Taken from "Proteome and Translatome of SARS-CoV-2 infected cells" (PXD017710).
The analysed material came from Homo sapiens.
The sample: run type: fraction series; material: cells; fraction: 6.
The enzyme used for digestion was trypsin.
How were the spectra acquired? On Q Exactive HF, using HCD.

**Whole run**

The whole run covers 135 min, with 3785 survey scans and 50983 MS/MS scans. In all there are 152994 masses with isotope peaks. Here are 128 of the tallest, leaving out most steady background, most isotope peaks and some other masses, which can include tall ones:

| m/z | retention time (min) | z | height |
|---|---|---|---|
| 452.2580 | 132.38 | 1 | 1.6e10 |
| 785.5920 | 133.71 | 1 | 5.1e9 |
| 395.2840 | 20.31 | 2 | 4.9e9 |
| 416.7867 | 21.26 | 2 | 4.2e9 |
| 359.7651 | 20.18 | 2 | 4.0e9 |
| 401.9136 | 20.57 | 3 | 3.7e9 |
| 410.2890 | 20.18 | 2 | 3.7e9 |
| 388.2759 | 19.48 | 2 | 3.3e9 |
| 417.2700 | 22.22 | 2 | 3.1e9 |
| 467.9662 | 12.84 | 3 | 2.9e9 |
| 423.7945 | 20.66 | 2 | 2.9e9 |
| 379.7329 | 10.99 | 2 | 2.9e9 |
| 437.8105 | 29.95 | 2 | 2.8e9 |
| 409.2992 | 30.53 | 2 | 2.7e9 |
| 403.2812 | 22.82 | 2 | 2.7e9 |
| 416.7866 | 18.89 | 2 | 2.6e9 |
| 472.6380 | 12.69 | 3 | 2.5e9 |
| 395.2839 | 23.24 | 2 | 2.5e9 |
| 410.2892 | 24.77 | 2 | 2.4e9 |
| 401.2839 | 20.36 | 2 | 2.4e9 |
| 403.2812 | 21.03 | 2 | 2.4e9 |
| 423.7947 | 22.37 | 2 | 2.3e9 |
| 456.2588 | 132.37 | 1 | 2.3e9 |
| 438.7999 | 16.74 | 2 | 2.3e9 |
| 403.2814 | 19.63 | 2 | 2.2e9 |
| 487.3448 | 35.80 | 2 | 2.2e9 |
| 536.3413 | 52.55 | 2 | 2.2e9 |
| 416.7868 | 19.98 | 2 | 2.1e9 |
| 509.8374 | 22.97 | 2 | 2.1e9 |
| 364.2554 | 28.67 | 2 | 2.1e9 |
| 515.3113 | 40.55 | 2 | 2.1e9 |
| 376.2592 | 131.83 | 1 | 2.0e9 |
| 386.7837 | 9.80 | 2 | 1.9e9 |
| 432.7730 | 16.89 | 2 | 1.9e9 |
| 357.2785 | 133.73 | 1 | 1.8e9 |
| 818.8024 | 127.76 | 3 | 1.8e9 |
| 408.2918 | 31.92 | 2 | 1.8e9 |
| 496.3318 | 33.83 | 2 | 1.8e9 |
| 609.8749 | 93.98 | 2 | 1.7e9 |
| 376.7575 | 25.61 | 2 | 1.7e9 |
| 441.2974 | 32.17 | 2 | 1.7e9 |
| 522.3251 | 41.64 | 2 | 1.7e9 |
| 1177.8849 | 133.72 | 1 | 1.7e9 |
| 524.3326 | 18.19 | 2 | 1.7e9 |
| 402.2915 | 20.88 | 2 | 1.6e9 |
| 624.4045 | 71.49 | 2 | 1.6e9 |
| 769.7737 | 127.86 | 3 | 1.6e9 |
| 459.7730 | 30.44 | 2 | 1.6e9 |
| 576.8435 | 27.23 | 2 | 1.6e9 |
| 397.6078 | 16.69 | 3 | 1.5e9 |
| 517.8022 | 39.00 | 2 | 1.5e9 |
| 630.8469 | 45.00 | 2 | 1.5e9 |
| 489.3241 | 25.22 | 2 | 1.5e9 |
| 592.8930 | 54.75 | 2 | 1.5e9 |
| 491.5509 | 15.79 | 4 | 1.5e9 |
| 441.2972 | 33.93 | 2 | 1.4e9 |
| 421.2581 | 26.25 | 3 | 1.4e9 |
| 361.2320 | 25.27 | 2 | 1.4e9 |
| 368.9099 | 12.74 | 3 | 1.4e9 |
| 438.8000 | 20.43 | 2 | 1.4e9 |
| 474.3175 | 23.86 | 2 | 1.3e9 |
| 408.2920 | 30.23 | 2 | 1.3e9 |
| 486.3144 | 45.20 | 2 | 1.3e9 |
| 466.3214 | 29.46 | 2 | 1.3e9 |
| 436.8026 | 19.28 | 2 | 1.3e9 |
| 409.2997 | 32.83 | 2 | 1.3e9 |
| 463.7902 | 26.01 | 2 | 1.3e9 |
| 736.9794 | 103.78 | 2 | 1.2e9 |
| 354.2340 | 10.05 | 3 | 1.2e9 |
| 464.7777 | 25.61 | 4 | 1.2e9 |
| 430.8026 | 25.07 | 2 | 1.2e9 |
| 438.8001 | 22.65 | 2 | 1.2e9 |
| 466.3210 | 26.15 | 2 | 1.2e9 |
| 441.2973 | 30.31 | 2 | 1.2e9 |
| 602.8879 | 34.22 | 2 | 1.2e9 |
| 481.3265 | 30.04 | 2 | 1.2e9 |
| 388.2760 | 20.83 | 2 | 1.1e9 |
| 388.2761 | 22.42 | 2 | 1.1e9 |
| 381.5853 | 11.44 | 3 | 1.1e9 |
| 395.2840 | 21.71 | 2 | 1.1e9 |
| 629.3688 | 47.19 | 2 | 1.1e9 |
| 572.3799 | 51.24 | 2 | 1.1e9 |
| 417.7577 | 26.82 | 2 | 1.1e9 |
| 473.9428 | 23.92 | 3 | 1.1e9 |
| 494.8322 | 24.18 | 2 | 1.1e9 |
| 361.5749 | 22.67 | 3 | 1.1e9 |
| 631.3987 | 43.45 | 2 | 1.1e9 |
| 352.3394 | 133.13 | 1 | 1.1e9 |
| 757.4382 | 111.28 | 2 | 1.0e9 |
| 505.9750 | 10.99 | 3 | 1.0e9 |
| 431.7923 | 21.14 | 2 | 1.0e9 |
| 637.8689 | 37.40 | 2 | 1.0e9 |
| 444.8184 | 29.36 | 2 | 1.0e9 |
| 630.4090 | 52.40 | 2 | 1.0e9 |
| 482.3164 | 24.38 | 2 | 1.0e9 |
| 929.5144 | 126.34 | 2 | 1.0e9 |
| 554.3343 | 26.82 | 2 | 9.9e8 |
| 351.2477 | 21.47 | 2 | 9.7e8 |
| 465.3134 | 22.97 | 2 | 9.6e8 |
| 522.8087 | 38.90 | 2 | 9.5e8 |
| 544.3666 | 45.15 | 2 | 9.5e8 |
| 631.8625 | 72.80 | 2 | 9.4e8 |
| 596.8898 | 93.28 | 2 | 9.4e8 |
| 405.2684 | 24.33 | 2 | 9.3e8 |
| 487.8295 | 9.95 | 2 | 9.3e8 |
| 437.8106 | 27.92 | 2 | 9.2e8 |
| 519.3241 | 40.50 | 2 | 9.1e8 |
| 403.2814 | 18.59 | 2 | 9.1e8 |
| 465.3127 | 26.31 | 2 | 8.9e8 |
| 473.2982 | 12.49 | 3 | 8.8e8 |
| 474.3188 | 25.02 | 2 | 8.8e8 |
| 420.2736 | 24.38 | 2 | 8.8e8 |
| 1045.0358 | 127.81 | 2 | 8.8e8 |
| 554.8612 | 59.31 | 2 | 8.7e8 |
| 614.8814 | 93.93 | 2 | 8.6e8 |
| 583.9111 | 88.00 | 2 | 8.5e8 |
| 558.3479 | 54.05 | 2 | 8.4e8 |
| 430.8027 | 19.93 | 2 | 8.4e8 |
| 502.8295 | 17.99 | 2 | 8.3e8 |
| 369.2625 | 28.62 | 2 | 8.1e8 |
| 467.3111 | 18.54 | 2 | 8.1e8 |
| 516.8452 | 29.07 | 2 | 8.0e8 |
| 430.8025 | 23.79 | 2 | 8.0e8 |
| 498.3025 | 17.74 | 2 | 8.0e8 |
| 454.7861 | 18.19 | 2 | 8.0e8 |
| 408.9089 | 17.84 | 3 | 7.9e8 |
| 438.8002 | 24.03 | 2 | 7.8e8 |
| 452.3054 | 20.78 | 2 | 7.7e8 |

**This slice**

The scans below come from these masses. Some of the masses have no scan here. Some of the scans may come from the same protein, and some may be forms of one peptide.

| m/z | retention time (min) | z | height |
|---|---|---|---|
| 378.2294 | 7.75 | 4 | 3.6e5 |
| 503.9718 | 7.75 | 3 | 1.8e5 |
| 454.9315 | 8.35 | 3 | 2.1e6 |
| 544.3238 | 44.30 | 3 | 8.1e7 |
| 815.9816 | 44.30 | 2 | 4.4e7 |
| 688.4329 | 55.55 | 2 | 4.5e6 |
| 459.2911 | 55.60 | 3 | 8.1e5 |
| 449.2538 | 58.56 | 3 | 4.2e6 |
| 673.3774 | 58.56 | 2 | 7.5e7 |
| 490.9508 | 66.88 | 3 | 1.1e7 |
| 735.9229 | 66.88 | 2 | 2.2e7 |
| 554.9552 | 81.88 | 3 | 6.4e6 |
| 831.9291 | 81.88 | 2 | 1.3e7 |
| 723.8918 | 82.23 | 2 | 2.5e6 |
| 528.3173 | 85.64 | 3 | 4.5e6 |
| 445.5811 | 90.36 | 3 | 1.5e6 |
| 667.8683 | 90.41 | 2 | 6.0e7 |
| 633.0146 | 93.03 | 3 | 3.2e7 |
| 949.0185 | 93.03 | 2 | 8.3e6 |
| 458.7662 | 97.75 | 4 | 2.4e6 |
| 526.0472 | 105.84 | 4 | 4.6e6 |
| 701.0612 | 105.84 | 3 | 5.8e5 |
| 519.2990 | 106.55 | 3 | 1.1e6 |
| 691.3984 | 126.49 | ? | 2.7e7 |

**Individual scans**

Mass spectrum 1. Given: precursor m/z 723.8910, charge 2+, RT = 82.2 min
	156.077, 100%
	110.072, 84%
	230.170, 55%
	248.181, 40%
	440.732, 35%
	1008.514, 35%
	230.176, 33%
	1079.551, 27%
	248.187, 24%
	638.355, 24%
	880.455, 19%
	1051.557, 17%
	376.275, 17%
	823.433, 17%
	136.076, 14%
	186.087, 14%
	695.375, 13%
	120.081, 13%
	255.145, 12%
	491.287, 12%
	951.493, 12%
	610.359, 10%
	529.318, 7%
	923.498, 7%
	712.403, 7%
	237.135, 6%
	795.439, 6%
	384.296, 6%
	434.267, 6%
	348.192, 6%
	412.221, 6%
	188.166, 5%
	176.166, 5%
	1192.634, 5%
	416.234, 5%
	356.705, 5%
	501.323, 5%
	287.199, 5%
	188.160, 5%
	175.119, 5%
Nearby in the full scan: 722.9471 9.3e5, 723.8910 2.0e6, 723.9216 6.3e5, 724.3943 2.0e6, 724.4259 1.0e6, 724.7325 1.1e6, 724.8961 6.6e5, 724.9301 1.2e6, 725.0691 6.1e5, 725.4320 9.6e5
Hits:
- (tmt)-GFGFGQGAGALVH | 0.99
From: Cysteine and glycine-rich protein 1 (CSRP1, P21291)
Fragment assignments: Imm-H (110.072), Imm-F (120.081), y1 (156.077), int. GQ (186.087), tag ion (230.170), y2-H2O (237.135), y2 (255.145), b2 (434.267), b3 (491.287), a4 (610.359), b4 (638.355), b5 (695.375), a6 (795.439), b6 (823.433), b7 (880.455), a8 (923.498), b8 (951.493), b9 (1008.514), a10 (1051.557), b10 (1079.551), b11 (1192.634)

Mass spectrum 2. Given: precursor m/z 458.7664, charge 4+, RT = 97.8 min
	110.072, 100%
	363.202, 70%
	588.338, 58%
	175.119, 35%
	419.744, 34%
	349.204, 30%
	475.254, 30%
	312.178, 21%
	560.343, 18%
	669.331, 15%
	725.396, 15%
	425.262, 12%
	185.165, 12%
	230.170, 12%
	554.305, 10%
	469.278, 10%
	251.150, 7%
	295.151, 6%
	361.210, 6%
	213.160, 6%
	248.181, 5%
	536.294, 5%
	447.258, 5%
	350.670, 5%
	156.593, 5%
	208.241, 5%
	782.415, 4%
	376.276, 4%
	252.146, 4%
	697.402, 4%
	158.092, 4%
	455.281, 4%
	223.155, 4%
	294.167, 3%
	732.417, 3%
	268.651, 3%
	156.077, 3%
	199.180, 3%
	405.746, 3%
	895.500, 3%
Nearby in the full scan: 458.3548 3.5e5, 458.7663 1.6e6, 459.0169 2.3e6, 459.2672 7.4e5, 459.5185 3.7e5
Hits:
- (tmt)-MNLHLVLIDELHR | 0.99
From: Exocyst complex component 4 (EXOC4, Q96A65)
Fragment assignments: Imm-H (110.072), y2++ (156.593), y1-NH3 (158.092), y1 (175.119), int. LV-CO (185.165), int. LV (213.160), int. LH-CO (223.155), tag ion (230.170), int. LH (251.150), y4-H2O++ (268.651), y2-H2O (294.167), y2-NH3 (295.151), y2 (312.178), b1 (361.210), b4++ (363.202), b5++ (419.744), y3 (425.262), a2 (447.258), b6++ (469.278), b2 (475.254), y4-H2O (536.294), y4 (554.305), a3 (560.343), b3 (588.338), y5 (669.331), a4 (697.402), b4 (725.396), y6 (782.415), y7 (895.500)

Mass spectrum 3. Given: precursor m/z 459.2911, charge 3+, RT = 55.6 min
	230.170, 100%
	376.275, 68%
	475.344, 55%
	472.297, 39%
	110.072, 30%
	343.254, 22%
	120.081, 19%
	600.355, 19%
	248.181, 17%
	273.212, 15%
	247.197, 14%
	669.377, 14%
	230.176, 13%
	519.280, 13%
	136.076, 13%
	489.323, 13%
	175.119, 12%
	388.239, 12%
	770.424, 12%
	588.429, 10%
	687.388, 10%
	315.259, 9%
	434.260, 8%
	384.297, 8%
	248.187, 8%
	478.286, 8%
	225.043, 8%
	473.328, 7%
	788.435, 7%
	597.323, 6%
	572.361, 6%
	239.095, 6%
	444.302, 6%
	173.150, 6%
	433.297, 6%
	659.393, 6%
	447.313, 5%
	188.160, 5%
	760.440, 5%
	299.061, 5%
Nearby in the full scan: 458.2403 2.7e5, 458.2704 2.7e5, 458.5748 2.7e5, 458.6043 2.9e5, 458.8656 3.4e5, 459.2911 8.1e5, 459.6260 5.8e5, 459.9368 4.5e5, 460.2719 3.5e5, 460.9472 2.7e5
Hits:
- (tmt)-LEQSTIVK(tmt) | 0.99
From: Peptidyl-prolyl cis-trans isomerase FKBP4 (FKBP4, Q02790)
Fragment assignments: tag ion (230.170), a1 (315.259), b1 (343.254), y1 (376.275), a2 (444.302), b2 (472.297), y2 (475.344), a3 (572.361), y3 (588.429), b3 (600.355), a4 (659.393), b4-H2O (669.377), b4 (687.388), a5 (760.440), b5-H2O (770.424), b5 (788.435)

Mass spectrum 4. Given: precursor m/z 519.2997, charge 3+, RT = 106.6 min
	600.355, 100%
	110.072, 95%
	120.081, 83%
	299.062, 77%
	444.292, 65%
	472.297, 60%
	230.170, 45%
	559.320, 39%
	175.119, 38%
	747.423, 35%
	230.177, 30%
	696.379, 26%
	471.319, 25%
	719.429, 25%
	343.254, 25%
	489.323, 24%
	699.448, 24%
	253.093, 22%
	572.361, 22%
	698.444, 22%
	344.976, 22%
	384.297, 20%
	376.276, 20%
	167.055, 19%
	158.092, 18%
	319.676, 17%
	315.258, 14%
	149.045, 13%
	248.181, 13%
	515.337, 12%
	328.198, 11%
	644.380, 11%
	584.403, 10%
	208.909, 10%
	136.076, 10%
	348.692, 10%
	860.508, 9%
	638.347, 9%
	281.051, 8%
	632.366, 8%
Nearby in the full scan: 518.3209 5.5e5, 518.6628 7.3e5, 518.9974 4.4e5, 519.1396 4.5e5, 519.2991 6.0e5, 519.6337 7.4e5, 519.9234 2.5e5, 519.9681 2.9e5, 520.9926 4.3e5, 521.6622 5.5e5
Hits:
- (tmt)-IEQFIHDVGLR | 0.99
From: Membrane-associated phosphatidylinositol transfer protein 1 (PITPNM1, O00562)
Fragment assignments: Imm-H (110.072), Imm-F (120.081), y1-NH3 (158.092), y1 (175.119), tag ion (230.170), int. HD (253.093), a1 (315.258), y3-NH3 (328.198), b1 (343.254), y6++ (348.692), y4 (444.292), b2 (472.297), y5 (559.320), a3 (572.361), b3 (600.355), y6 (696.379), a4 (719.429), b4 (747.423), b5 (860.508)

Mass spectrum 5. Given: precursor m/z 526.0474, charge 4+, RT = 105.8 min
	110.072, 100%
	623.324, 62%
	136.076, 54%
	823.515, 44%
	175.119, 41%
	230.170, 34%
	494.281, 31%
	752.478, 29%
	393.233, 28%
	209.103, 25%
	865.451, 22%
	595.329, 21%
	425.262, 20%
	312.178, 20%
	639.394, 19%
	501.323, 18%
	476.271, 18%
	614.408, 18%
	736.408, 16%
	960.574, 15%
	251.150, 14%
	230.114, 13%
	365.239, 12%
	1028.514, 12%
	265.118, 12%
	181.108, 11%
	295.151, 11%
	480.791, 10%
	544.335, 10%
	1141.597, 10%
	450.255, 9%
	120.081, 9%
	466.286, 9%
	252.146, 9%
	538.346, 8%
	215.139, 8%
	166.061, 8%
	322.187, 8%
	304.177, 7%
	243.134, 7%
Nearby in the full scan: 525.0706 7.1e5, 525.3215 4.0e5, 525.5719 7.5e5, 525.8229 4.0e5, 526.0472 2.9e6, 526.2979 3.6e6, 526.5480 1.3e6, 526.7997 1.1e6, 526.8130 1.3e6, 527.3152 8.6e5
Hits:
- (tmt)-YTELEYIHALTLLHR | 0.99
From: Exocyst complex component 4 (EXOC4, Q96A65)
Fragment assignments: Imm-H (110.072), Imm-Y (136.076), y1 (175.119), int. HA-CO (181.108), int. HA (209.103), int. LT (215.139), tag ion (230.170), int. EL (243.134), int. IH (251.150), y2-NH3 (295.151), y2 (312.178), int. IHA (322.187), a1 (365.239), b1 (393.233), y3 (425.262), a2 (466.286), b2-H2O (476.271), y8++ (480.791), b2 (494.281), y4 (538.346), a3 (595.329), b3 (623.324), y5 (639.394), b4 (736.408), y6 (752.478), y7 (823.515), b5 (865.451), y8 (960.574), b6 (1028.514), b7 (1141.597)

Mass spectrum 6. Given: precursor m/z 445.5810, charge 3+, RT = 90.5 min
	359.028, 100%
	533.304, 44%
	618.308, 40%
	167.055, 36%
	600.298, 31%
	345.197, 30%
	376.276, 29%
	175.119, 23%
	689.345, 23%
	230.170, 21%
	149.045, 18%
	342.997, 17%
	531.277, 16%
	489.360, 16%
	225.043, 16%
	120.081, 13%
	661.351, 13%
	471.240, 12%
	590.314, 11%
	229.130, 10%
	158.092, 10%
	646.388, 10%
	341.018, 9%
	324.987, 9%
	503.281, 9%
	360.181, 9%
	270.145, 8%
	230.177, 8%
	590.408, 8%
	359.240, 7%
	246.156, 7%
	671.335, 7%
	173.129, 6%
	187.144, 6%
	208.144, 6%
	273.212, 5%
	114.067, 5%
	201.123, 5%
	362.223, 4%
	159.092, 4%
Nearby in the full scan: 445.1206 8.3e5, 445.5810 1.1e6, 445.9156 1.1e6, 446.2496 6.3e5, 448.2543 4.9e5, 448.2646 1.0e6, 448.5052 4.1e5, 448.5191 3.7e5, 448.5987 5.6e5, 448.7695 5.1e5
Hits:
- (tmt)-DWSALSSLAR | 0.99
From: Ladinin-1 (LAD1, O00515)
Fragment assignments: y1-NH3 (158.092), Imm-W (159.092), int. LS-CO (173.129), y1 (175.119), int. LS (201.123), y2-NH3 (229.130), tag ion (230.170), y2 (246.156), b1 (345.197), y3 (359.240), a2 (503.281), b2 (531.277), y5 (533.304), a3 (590.314), b3-H2O (600.298), b3 (618.308), y6 (646.388), a4 (661.351), b4-H2O (671.335), b4 (689.345)

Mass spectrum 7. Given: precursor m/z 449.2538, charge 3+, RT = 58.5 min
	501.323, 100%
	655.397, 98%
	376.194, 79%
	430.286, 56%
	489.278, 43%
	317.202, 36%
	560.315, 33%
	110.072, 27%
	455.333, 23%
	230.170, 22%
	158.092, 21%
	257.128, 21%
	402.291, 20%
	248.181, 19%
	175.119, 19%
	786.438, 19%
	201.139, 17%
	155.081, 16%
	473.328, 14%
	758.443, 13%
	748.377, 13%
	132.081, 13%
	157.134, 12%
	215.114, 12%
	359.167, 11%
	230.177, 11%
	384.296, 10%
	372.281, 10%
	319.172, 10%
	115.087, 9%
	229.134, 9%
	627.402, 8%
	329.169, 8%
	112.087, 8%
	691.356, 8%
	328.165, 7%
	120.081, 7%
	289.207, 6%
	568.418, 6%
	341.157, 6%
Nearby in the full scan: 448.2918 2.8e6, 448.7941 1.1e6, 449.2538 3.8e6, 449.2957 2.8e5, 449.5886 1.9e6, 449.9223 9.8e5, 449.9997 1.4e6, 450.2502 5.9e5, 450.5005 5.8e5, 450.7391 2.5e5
Hits:
- (tmt)-SLAPGMALGSGR | 0.99
From: Ladinin-1 (LAD1, O00515)
Fragment assignments: Imm-R-NH3 (112.087), int. PG (155.081), y1-NH3 (158.092), y1 (175.119), y2-NH3 (215.114), tag ion (230.170), a1 (289.207), b1 (317.202), y3 (319.172), y4-NH3 (359.167), y4 (376.194), a2 (402.291), b2 (430.286), a3 (473.328), y5 (489.278), b3 (501.323), y6 (560.315), a5 (627.402), b5 (655.397), y7 (691.356), y8 (748.377), a6 (758.443), b6 (786.438)

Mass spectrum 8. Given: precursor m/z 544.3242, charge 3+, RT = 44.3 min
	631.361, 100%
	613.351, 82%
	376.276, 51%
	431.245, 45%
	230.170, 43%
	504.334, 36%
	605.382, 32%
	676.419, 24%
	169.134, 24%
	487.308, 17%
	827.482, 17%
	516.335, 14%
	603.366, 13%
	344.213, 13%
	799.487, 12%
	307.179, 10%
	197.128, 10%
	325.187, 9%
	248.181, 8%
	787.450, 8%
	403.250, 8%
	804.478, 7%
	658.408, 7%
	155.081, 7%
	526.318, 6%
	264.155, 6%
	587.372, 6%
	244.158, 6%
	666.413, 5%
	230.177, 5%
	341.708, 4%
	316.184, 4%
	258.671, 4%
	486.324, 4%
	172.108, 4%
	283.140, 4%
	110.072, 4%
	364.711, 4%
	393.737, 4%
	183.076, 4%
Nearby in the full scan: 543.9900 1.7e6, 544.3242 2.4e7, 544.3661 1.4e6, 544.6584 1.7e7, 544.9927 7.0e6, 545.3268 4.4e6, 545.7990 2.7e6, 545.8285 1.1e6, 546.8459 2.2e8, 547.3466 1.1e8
Hits:
- (tmt)-NSLSPVQATQK(tmt) | 0.99
From: Ladinin-1 (LAD1, O00515)
Fragment assignments: int. PV-CO (169.134), int. PV (197.128), tag ion (230.170), y2-NH3++ (244.158), int. PVQ (325.187), b1 (344.213), y1 (376.276), y5-H2O++ (393.737), a2 (403.250), b2 (431.245), y2-H2O (486.324), y2-NH3 (487.308), y2 (504.334), a3 (516.335), b3-H2O (526.318), y3-H2O (587.372), a4 (603.366), y3 (605.382), b4-H2O (613.351), b4 (631.361), y4-H2O (658.408), y4 (676.419), y5-NH3 (787.450), a6 (799.487), y5 (804.478), b6 (827.482)

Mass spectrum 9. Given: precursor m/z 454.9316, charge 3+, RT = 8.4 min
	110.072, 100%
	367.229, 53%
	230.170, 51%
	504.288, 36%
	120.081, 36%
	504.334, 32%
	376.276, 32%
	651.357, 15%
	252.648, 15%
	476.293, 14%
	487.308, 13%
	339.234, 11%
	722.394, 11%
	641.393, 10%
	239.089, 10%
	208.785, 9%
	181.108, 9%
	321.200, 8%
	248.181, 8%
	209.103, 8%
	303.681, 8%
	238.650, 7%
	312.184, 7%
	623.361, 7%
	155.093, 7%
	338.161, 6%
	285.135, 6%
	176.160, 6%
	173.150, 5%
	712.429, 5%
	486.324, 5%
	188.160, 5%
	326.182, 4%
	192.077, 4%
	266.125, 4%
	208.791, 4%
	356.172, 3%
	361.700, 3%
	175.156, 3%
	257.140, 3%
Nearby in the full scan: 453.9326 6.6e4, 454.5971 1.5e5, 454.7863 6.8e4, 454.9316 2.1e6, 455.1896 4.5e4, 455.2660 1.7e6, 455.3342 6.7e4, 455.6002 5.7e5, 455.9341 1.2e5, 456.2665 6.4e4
Hits:
- (tmt)-HHFAHQK(tmt) | 0.99
From: Fatty acid 2-hydroxylase (FA2H, Q7L5A8)
Fragment assignments: Imm-H (110.072), Imm-F (120.081), int. AH-CO (181.108), int. AH (209.103), tag ion (230.170), b2++ (252.648), int. HF-CO (257.140), int. HQ (266.125), int. HF (285.135), y3++ (321.200), b3++ (326.182), a1 (339.234), int. HFA (356.172), b4++ (361.700), b1 (367.229), y1 (376.276), a2 (476.293), y2-H2O (486.324), y2-NH3 (487.308), b2 (504.288), y2 (504.334), a3 (623.361), y3 (641.393), b3 (651.357), y4 (712.429), b4 (722.394)

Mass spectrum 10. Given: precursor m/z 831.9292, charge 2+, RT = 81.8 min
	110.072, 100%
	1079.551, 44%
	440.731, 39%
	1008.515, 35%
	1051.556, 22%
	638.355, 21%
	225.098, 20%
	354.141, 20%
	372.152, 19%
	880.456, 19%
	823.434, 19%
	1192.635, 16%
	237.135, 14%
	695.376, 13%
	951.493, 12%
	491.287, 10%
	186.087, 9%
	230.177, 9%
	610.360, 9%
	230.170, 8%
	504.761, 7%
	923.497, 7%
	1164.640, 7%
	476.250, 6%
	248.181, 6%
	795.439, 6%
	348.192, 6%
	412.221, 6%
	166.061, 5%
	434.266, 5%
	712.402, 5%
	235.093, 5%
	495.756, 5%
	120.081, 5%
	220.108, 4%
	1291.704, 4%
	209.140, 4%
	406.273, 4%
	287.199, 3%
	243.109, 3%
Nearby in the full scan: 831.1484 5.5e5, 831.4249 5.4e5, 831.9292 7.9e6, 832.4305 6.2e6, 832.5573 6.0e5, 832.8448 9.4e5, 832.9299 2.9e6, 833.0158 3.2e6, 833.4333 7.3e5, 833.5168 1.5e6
Compared with scan 1, the neutral mass is about 216.08 Da heavier. Recurring here: that scan's b4, b5, b6, b7, b8, b9, b10 and b11. Shifted by that mass: that scan's y1 to 372.152 (y3 here).
Hits:
- (tmt)-GFGFGQGAGALVHSE | 0.99
From: Cysteine and glycine-rich protein 1 (CSRP1, P21291)
Fragment assignments: Imm-H (110.072), Imm-F (120.081), int. GQ (186.087), int. VH-CO (209.140), int. HS (225.098), tag ion (230.170), y2 (235.093), int. VH (237.135), int. GQG (243.109), y3-H2O (354.141), y3 (372.152), b2 (434.266), b3 (491.287), a4 (610.360), b4 (638.355), b5 (695.376), a6 (795.439), b6 (823.434), b7 (880.456), a8 (923.497), b8 (951.493), b9 (1008.515), a10 (1051.556), b10 (1079.551), a11 (1164.640), b11 (1192.635), b12 (1291.704)

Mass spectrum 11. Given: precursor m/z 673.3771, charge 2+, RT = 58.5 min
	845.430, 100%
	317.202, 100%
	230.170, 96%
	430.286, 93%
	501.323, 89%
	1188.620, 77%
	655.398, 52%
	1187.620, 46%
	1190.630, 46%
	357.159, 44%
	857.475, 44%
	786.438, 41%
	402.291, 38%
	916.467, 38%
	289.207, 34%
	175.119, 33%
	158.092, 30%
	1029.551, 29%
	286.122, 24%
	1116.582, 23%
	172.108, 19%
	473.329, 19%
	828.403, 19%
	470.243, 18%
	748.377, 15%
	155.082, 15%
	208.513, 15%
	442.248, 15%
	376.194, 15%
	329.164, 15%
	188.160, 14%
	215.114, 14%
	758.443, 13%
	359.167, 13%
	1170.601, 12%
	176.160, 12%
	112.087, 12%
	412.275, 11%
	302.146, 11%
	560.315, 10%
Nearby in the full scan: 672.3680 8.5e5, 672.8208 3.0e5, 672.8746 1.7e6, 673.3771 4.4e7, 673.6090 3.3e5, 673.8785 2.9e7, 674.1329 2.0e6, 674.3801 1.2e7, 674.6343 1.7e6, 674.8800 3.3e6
The same neutral mass as scan 7, in a different charge state and at about the same time. Recurring here: scan 7's b2, b3, b5, b6, y1, y4, y6 and y8.
Hits:
- (tmt)-SLAPGMALGSGR | 0.99
From: Ladinin-1 (LAD1, O00515)
Fragment assignments: Imm-R-NH3 (112.087), int. PG (155.082), y1-NH3 (158.092), y1 (175.119), y2-NH3 (215.114), tag ion (230.170), int. PGM (286.122), a1 (289.207), y3-NH3 (302.146), b1 (317.202), int. APGM (357.159), y4-NH3 (359.167), y4 (376.194), a2 (402.291), b2-H2O (412.275), b2 (430.286), int. PGMAL (470.243), a3 (473.329), b3 (501.323), y6 (560.315), b5 (655.398), y8 (748.377), a6 (758.443), b6 (786.438), y9-NH3 (828.403), y9 (845.430), b7 (857.475), y10 (916.467), y11 (1029.551)

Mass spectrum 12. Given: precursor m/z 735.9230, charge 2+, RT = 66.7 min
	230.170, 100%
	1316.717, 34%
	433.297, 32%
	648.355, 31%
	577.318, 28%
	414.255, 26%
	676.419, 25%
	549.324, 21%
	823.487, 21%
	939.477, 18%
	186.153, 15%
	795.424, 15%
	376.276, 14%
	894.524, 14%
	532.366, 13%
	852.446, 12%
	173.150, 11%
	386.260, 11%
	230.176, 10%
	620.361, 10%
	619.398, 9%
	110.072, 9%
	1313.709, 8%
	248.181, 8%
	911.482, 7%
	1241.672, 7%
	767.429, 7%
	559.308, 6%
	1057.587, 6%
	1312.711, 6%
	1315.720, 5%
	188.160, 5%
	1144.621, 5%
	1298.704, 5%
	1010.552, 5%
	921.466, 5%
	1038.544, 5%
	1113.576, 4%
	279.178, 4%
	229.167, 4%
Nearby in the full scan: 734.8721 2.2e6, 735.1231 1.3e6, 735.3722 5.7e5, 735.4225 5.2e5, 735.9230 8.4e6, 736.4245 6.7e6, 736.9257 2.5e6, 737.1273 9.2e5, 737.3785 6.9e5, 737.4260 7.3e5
Hits:
- (tmt)-PSYAFGSVGK(tmt) | 0.99
From: Peptidyl-prolyl cis-trans isomerase FKBP4 (FKBP4, Q02790)
Fragment assignments: tag ion (230.170), y1 (376.276), a2 (386.260), b2 (414.255), y2 (433.297), y3 (532.366), a3 (549.324), b3-H2O (559.308), b3 (577.318), y4 (619.398), a4 (620.361), b4 (648.355), y5 (676.419), a5 (767.429), b5 (795.424), y6 (823.487), b6 (852.446), y7 (894.524), a7 (911.482), b7-H2O (921.466), b7 (939.477), a8 (1010.552), b8 (1038.544), y8 (1057.587), y9 (1144.621)

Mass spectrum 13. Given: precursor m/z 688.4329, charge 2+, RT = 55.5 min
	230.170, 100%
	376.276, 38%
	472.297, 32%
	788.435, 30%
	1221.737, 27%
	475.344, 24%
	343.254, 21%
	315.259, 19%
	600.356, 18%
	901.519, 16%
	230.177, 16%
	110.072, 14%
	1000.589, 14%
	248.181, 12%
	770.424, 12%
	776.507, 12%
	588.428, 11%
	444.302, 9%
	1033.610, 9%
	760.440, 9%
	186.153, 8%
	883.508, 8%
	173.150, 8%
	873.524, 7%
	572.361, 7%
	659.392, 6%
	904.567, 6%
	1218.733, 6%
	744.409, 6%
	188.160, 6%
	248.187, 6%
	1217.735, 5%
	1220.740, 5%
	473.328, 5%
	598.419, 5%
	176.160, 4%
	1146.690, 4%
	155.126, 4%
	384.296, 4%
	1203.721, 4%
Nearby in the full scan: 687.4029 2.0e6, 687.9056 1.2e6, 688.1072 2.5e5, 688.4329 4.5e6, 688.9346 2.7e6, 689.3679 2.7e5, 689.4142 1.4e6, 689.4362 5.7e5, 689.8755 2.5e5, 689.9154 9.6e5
The same neutral mass as scan 3, in a different charge state and at about the same time. Recurring here: that scan's b1, b2, b3, b5, y1, y2 and y3.
Hits:
- (tmt)-LEQSTIVK(tmt) | 0.99
From: Peptidyl-prolyl cis-trans isomerase FKBP4 (FKBP4, Q02790)
Fragment assignments: tag ion (230.170), a1 (315.259), b1 (343.254), y1 (376.276), a2 (444.302), b2 (472.297), y2 (475.344), a3 (572.361), y3 (588.428), b3 (600.356), a5 (760.440), b5-H2O (770.424), y5 (776.507), b5 (788.435), a6 (873.524), b6-H2O (883.508), b6 (901.519), y6 (904.567), b7 (1000.589), y7 (1033.610)

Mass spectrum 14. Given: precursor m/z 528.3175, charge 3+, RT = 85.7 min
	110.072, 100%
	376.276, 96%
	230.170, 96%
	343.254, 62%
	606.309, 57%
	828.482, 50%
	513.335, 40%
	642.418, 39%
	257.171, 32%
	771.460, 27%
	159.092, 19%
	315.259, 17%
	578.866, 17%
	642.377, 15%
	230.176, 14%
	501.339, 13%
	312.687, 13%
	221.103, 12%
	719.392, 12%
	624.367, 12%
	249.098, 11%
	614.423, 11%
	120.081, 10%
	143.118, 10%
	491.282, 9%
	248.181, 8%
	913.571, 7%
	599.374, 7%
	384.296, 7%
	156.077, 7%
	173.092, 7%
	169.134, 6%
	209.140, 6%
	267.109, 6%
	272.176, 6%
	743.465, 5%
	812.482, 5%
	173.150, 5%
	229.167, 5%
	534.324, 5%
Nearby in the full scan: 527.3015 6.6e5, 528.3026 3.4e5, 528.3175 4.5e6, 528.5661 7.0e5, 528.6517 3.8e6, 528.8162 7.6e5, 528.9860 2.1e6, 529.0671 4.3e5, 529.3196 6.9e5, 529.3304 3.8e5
Hits:
- (tmt)-LWIEGIEHK(tmt) | 0.99
From: Exocyst complex component 4 (EXOC4, Q96A65)
Fragment assignments: Imm-H (110.072), Imm-W (159.092), tag ion (230.170), int. EH-H2O (249.098), y2++ (257.171), int. EH (267.109), y3-H2O++ (312.687), a1 (315.259), b1 (343.254), y1 (376.276), a2 (501.339), y2 (513.335), a3 (614.423), y3-H2O (624.367), y3 (642.377), b3 (642.418), a4 (743.465), b4 (771.460), y5 (812.482), b5 (828.482)

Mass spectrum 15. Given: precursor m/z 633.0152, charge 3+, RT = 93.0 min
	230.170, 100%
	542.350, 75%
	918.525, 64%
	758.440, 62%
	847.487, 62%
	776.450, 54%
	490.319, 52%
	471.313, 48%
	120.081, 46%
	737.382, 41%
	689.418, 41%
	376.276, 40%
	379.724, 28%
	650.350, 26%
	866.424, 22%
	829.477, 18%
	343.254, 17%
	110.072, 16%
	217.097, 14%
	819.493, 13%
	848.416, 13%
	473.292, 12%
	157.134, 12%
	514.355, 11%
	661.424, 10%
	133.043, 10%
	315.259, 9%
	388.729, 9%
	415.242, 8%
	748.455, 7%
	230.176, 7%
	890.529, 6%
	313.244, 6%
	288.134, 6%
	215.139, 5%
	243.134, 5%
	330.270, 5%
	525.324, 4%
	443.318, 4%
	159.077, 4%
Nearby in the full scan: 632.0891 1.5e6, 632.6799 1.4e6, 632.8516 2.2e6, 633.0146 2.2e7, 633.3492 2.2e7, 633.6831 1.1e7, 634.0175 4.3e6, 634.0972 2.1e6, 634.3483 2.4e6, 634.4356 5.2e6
Hits:
- (tmt)-LQAFSAAIESC(cam)NK(tmt) | 0.99
From: Peptidyl-prolyl cis-trans isomerase FKBP4 (FKBP4, Q02790)
Fragment assignments: Imm-F (120.081), Imm-C(cam) (133.043), int. SA (159.077), int. IE-CO (215.139), tag ion (230.170), int. IE (243.134), a1 (315.259), b1 (343.254), y1 (376.276), a2 (443.318), b2 (471.313), y2-NH3 (473.292), y2 (490.319), a3 (514.355), b3-NH3 (525.324), b3 (542.350), y3 (650.350), a4 (661.424), b4 (689.418), y4 (737.382), a5 (748.455), b5-H2O (758.440), b5 (776.450), a6 (819.493), b6-H2O (829.477), b6 (847.487), y5-H2O (848.416), y5 (866.424), a7 (890.529), b7 (918.525)

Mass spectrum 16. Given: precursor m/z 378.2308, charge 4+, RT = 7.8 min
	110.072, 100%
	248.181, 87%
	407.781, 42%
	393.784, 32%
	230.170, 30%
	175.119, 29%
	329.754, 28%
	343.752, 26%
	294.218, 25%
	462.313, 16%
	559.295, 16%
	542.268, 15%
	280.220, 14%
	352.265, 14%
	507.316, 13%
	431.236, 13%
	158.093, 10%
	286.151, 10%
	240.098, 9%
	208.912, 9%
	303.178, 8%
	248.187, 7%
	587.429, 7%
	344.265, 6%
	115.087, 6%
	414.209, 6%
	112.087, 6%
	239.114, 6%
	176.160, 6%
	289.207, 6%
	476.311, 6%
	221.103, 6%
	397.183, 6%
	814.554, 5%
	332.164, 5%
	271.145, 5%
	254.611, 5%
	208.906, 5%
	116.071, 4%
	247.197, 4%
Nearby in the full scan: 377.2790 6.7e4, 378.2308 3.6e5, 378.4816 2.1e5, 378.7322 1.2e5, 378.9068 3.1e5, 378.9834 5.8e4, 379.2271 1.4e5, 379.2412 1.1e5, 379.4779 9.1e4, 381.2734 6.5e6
Hits:
- (tmt)-K(tmt)VQHQQQR | 0.99
From: INO80 complex subunit D (INO80D, Q53TQ3)
Fragment assignments: Imm-H (110.072), Imm-R-NH3 (112.087), y1-NH3 (158.093), y1 (175.119), tag ion (230.170), y2-NH3 (286.151), b1++ (294.218), y2 (303.178), b2++ (343.752), b3++ (407.781), y3-NH3 (414.209), y3 (431.236), b4++ (476.311), y4-NH3 (542.268), y4 (559.295), b1 (587.429), b3 (814.554)

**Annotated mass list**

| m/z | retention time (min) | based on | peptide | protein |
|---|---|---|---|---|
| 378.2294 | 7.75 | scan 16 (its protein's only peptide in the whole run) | (tmt)-K(tmt)VQHQQQR | INO80D (rests on one peptide) |
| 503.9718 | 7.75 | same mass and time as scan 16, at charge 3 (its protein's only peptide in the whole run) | (tmt)-K(tmt)VQHQQQR | INO80D (rests on one peptide) |
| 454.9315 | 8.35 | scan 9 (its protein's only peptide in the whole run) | (tmt)-HHFAHQK(tmt) | FA2H (rests on one peptide) |
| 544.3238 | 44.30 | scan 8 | (tmt)-NSLSPVQATQK(tmt) | LAD1 |
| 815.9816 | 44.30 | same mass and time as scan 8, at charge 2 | (tmt)-NSLSPVQATQK(tmt) | LAD1 |
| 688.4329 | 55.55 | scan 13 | (tmt)-LEQSTIVK(tmt) | FKBP4 |
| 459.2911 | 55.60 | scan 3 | (tmt)-LEQSTIVK(tmt) | FKBP4 |
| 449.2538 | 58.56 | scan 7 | (tmt)-SLAPGMALGSGR | LAD1 |
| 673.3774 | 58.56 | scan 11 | (tmt)-SLAPGMALGSGR | LAD1 |
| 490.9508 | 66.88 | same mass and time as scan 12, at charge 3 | (tmt)-PSYAFGSVGK(tmt) | FKBP4 |
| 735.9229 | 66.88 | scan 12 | (tmt)-PSYAFGSVGK(tmt) | FKBP4 |
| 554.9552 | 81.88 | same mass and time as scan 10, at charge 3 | (tmt)-GFGFGQGAGALVHSE | CSRP1 |
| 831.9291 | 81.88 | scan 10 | (tmt)-GFGFGQGAGALVHSE | CSRP1 |
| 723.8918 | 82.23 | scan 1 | (tmt)-GFGFGQGAGALVH | CSRP1 |
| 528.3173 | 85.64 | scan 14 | (tmt)-LWIEGIEHK(tmt) | EXOC4 |
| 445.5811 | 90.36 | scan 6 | (tmt)-DWSALSSLAR | LAD1 |
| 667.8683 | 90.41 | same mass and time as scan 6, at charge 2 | (tmt)-DWSALSSLAR | LAD1 |
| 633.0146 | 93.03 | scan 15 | (tmt)-LQAFSAAIESC(cam)NK(tmt) | FKBP4 |
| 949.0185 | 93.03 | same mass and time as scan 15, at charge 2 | (tmt)-LQAFSAAIESC(cam)NK(tmt) | FKBP4 |
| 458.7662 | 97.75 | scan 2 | (tmt)-MNLHLVLIDELHR | EXOC4 |
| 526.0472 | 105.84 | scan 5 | (tmt)-YTELEYIHALTLLHR | EXOC4 |
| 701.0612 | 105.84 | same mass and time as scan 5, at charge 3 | (tmt)-YTELEYIHALTLLHR | EXOC4 |
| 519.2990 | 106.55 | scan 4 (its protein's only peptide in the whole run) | (tmt)-IEQFIHDVGLR | PITPNM1 (rests on one peptide) |
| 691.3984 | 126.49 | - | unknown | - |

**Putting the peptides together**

- Scans 1 and 10: 2 peptides of Cysteine and glycine-rich protein 1 (CSRP1, P21291). These scans cover residues 179-193 of its 193 residues.
- Scans 2, 5 and 14: 3 peptides of Exocyst complex component 4 (EXOC4, Q96A65). These scans cover residues 114-122, 186-198 and 920-934 of its 974 residues.
- Scans 3, 12, 13 and 15: 3 peptides of Peptidyl-prolyl cis-trans isomerase FKBP4 (FKBP4, Q02790). These scans cover residues 223-232, 267-274 and 332-344 of its 459 residues.
- Scans 6, 7, 8 and 11: 3 peptides of Ladinin-1 (LAD1, O00515). These scans cover residues 7-16, 120-130 and 242-253 of its 517 residues.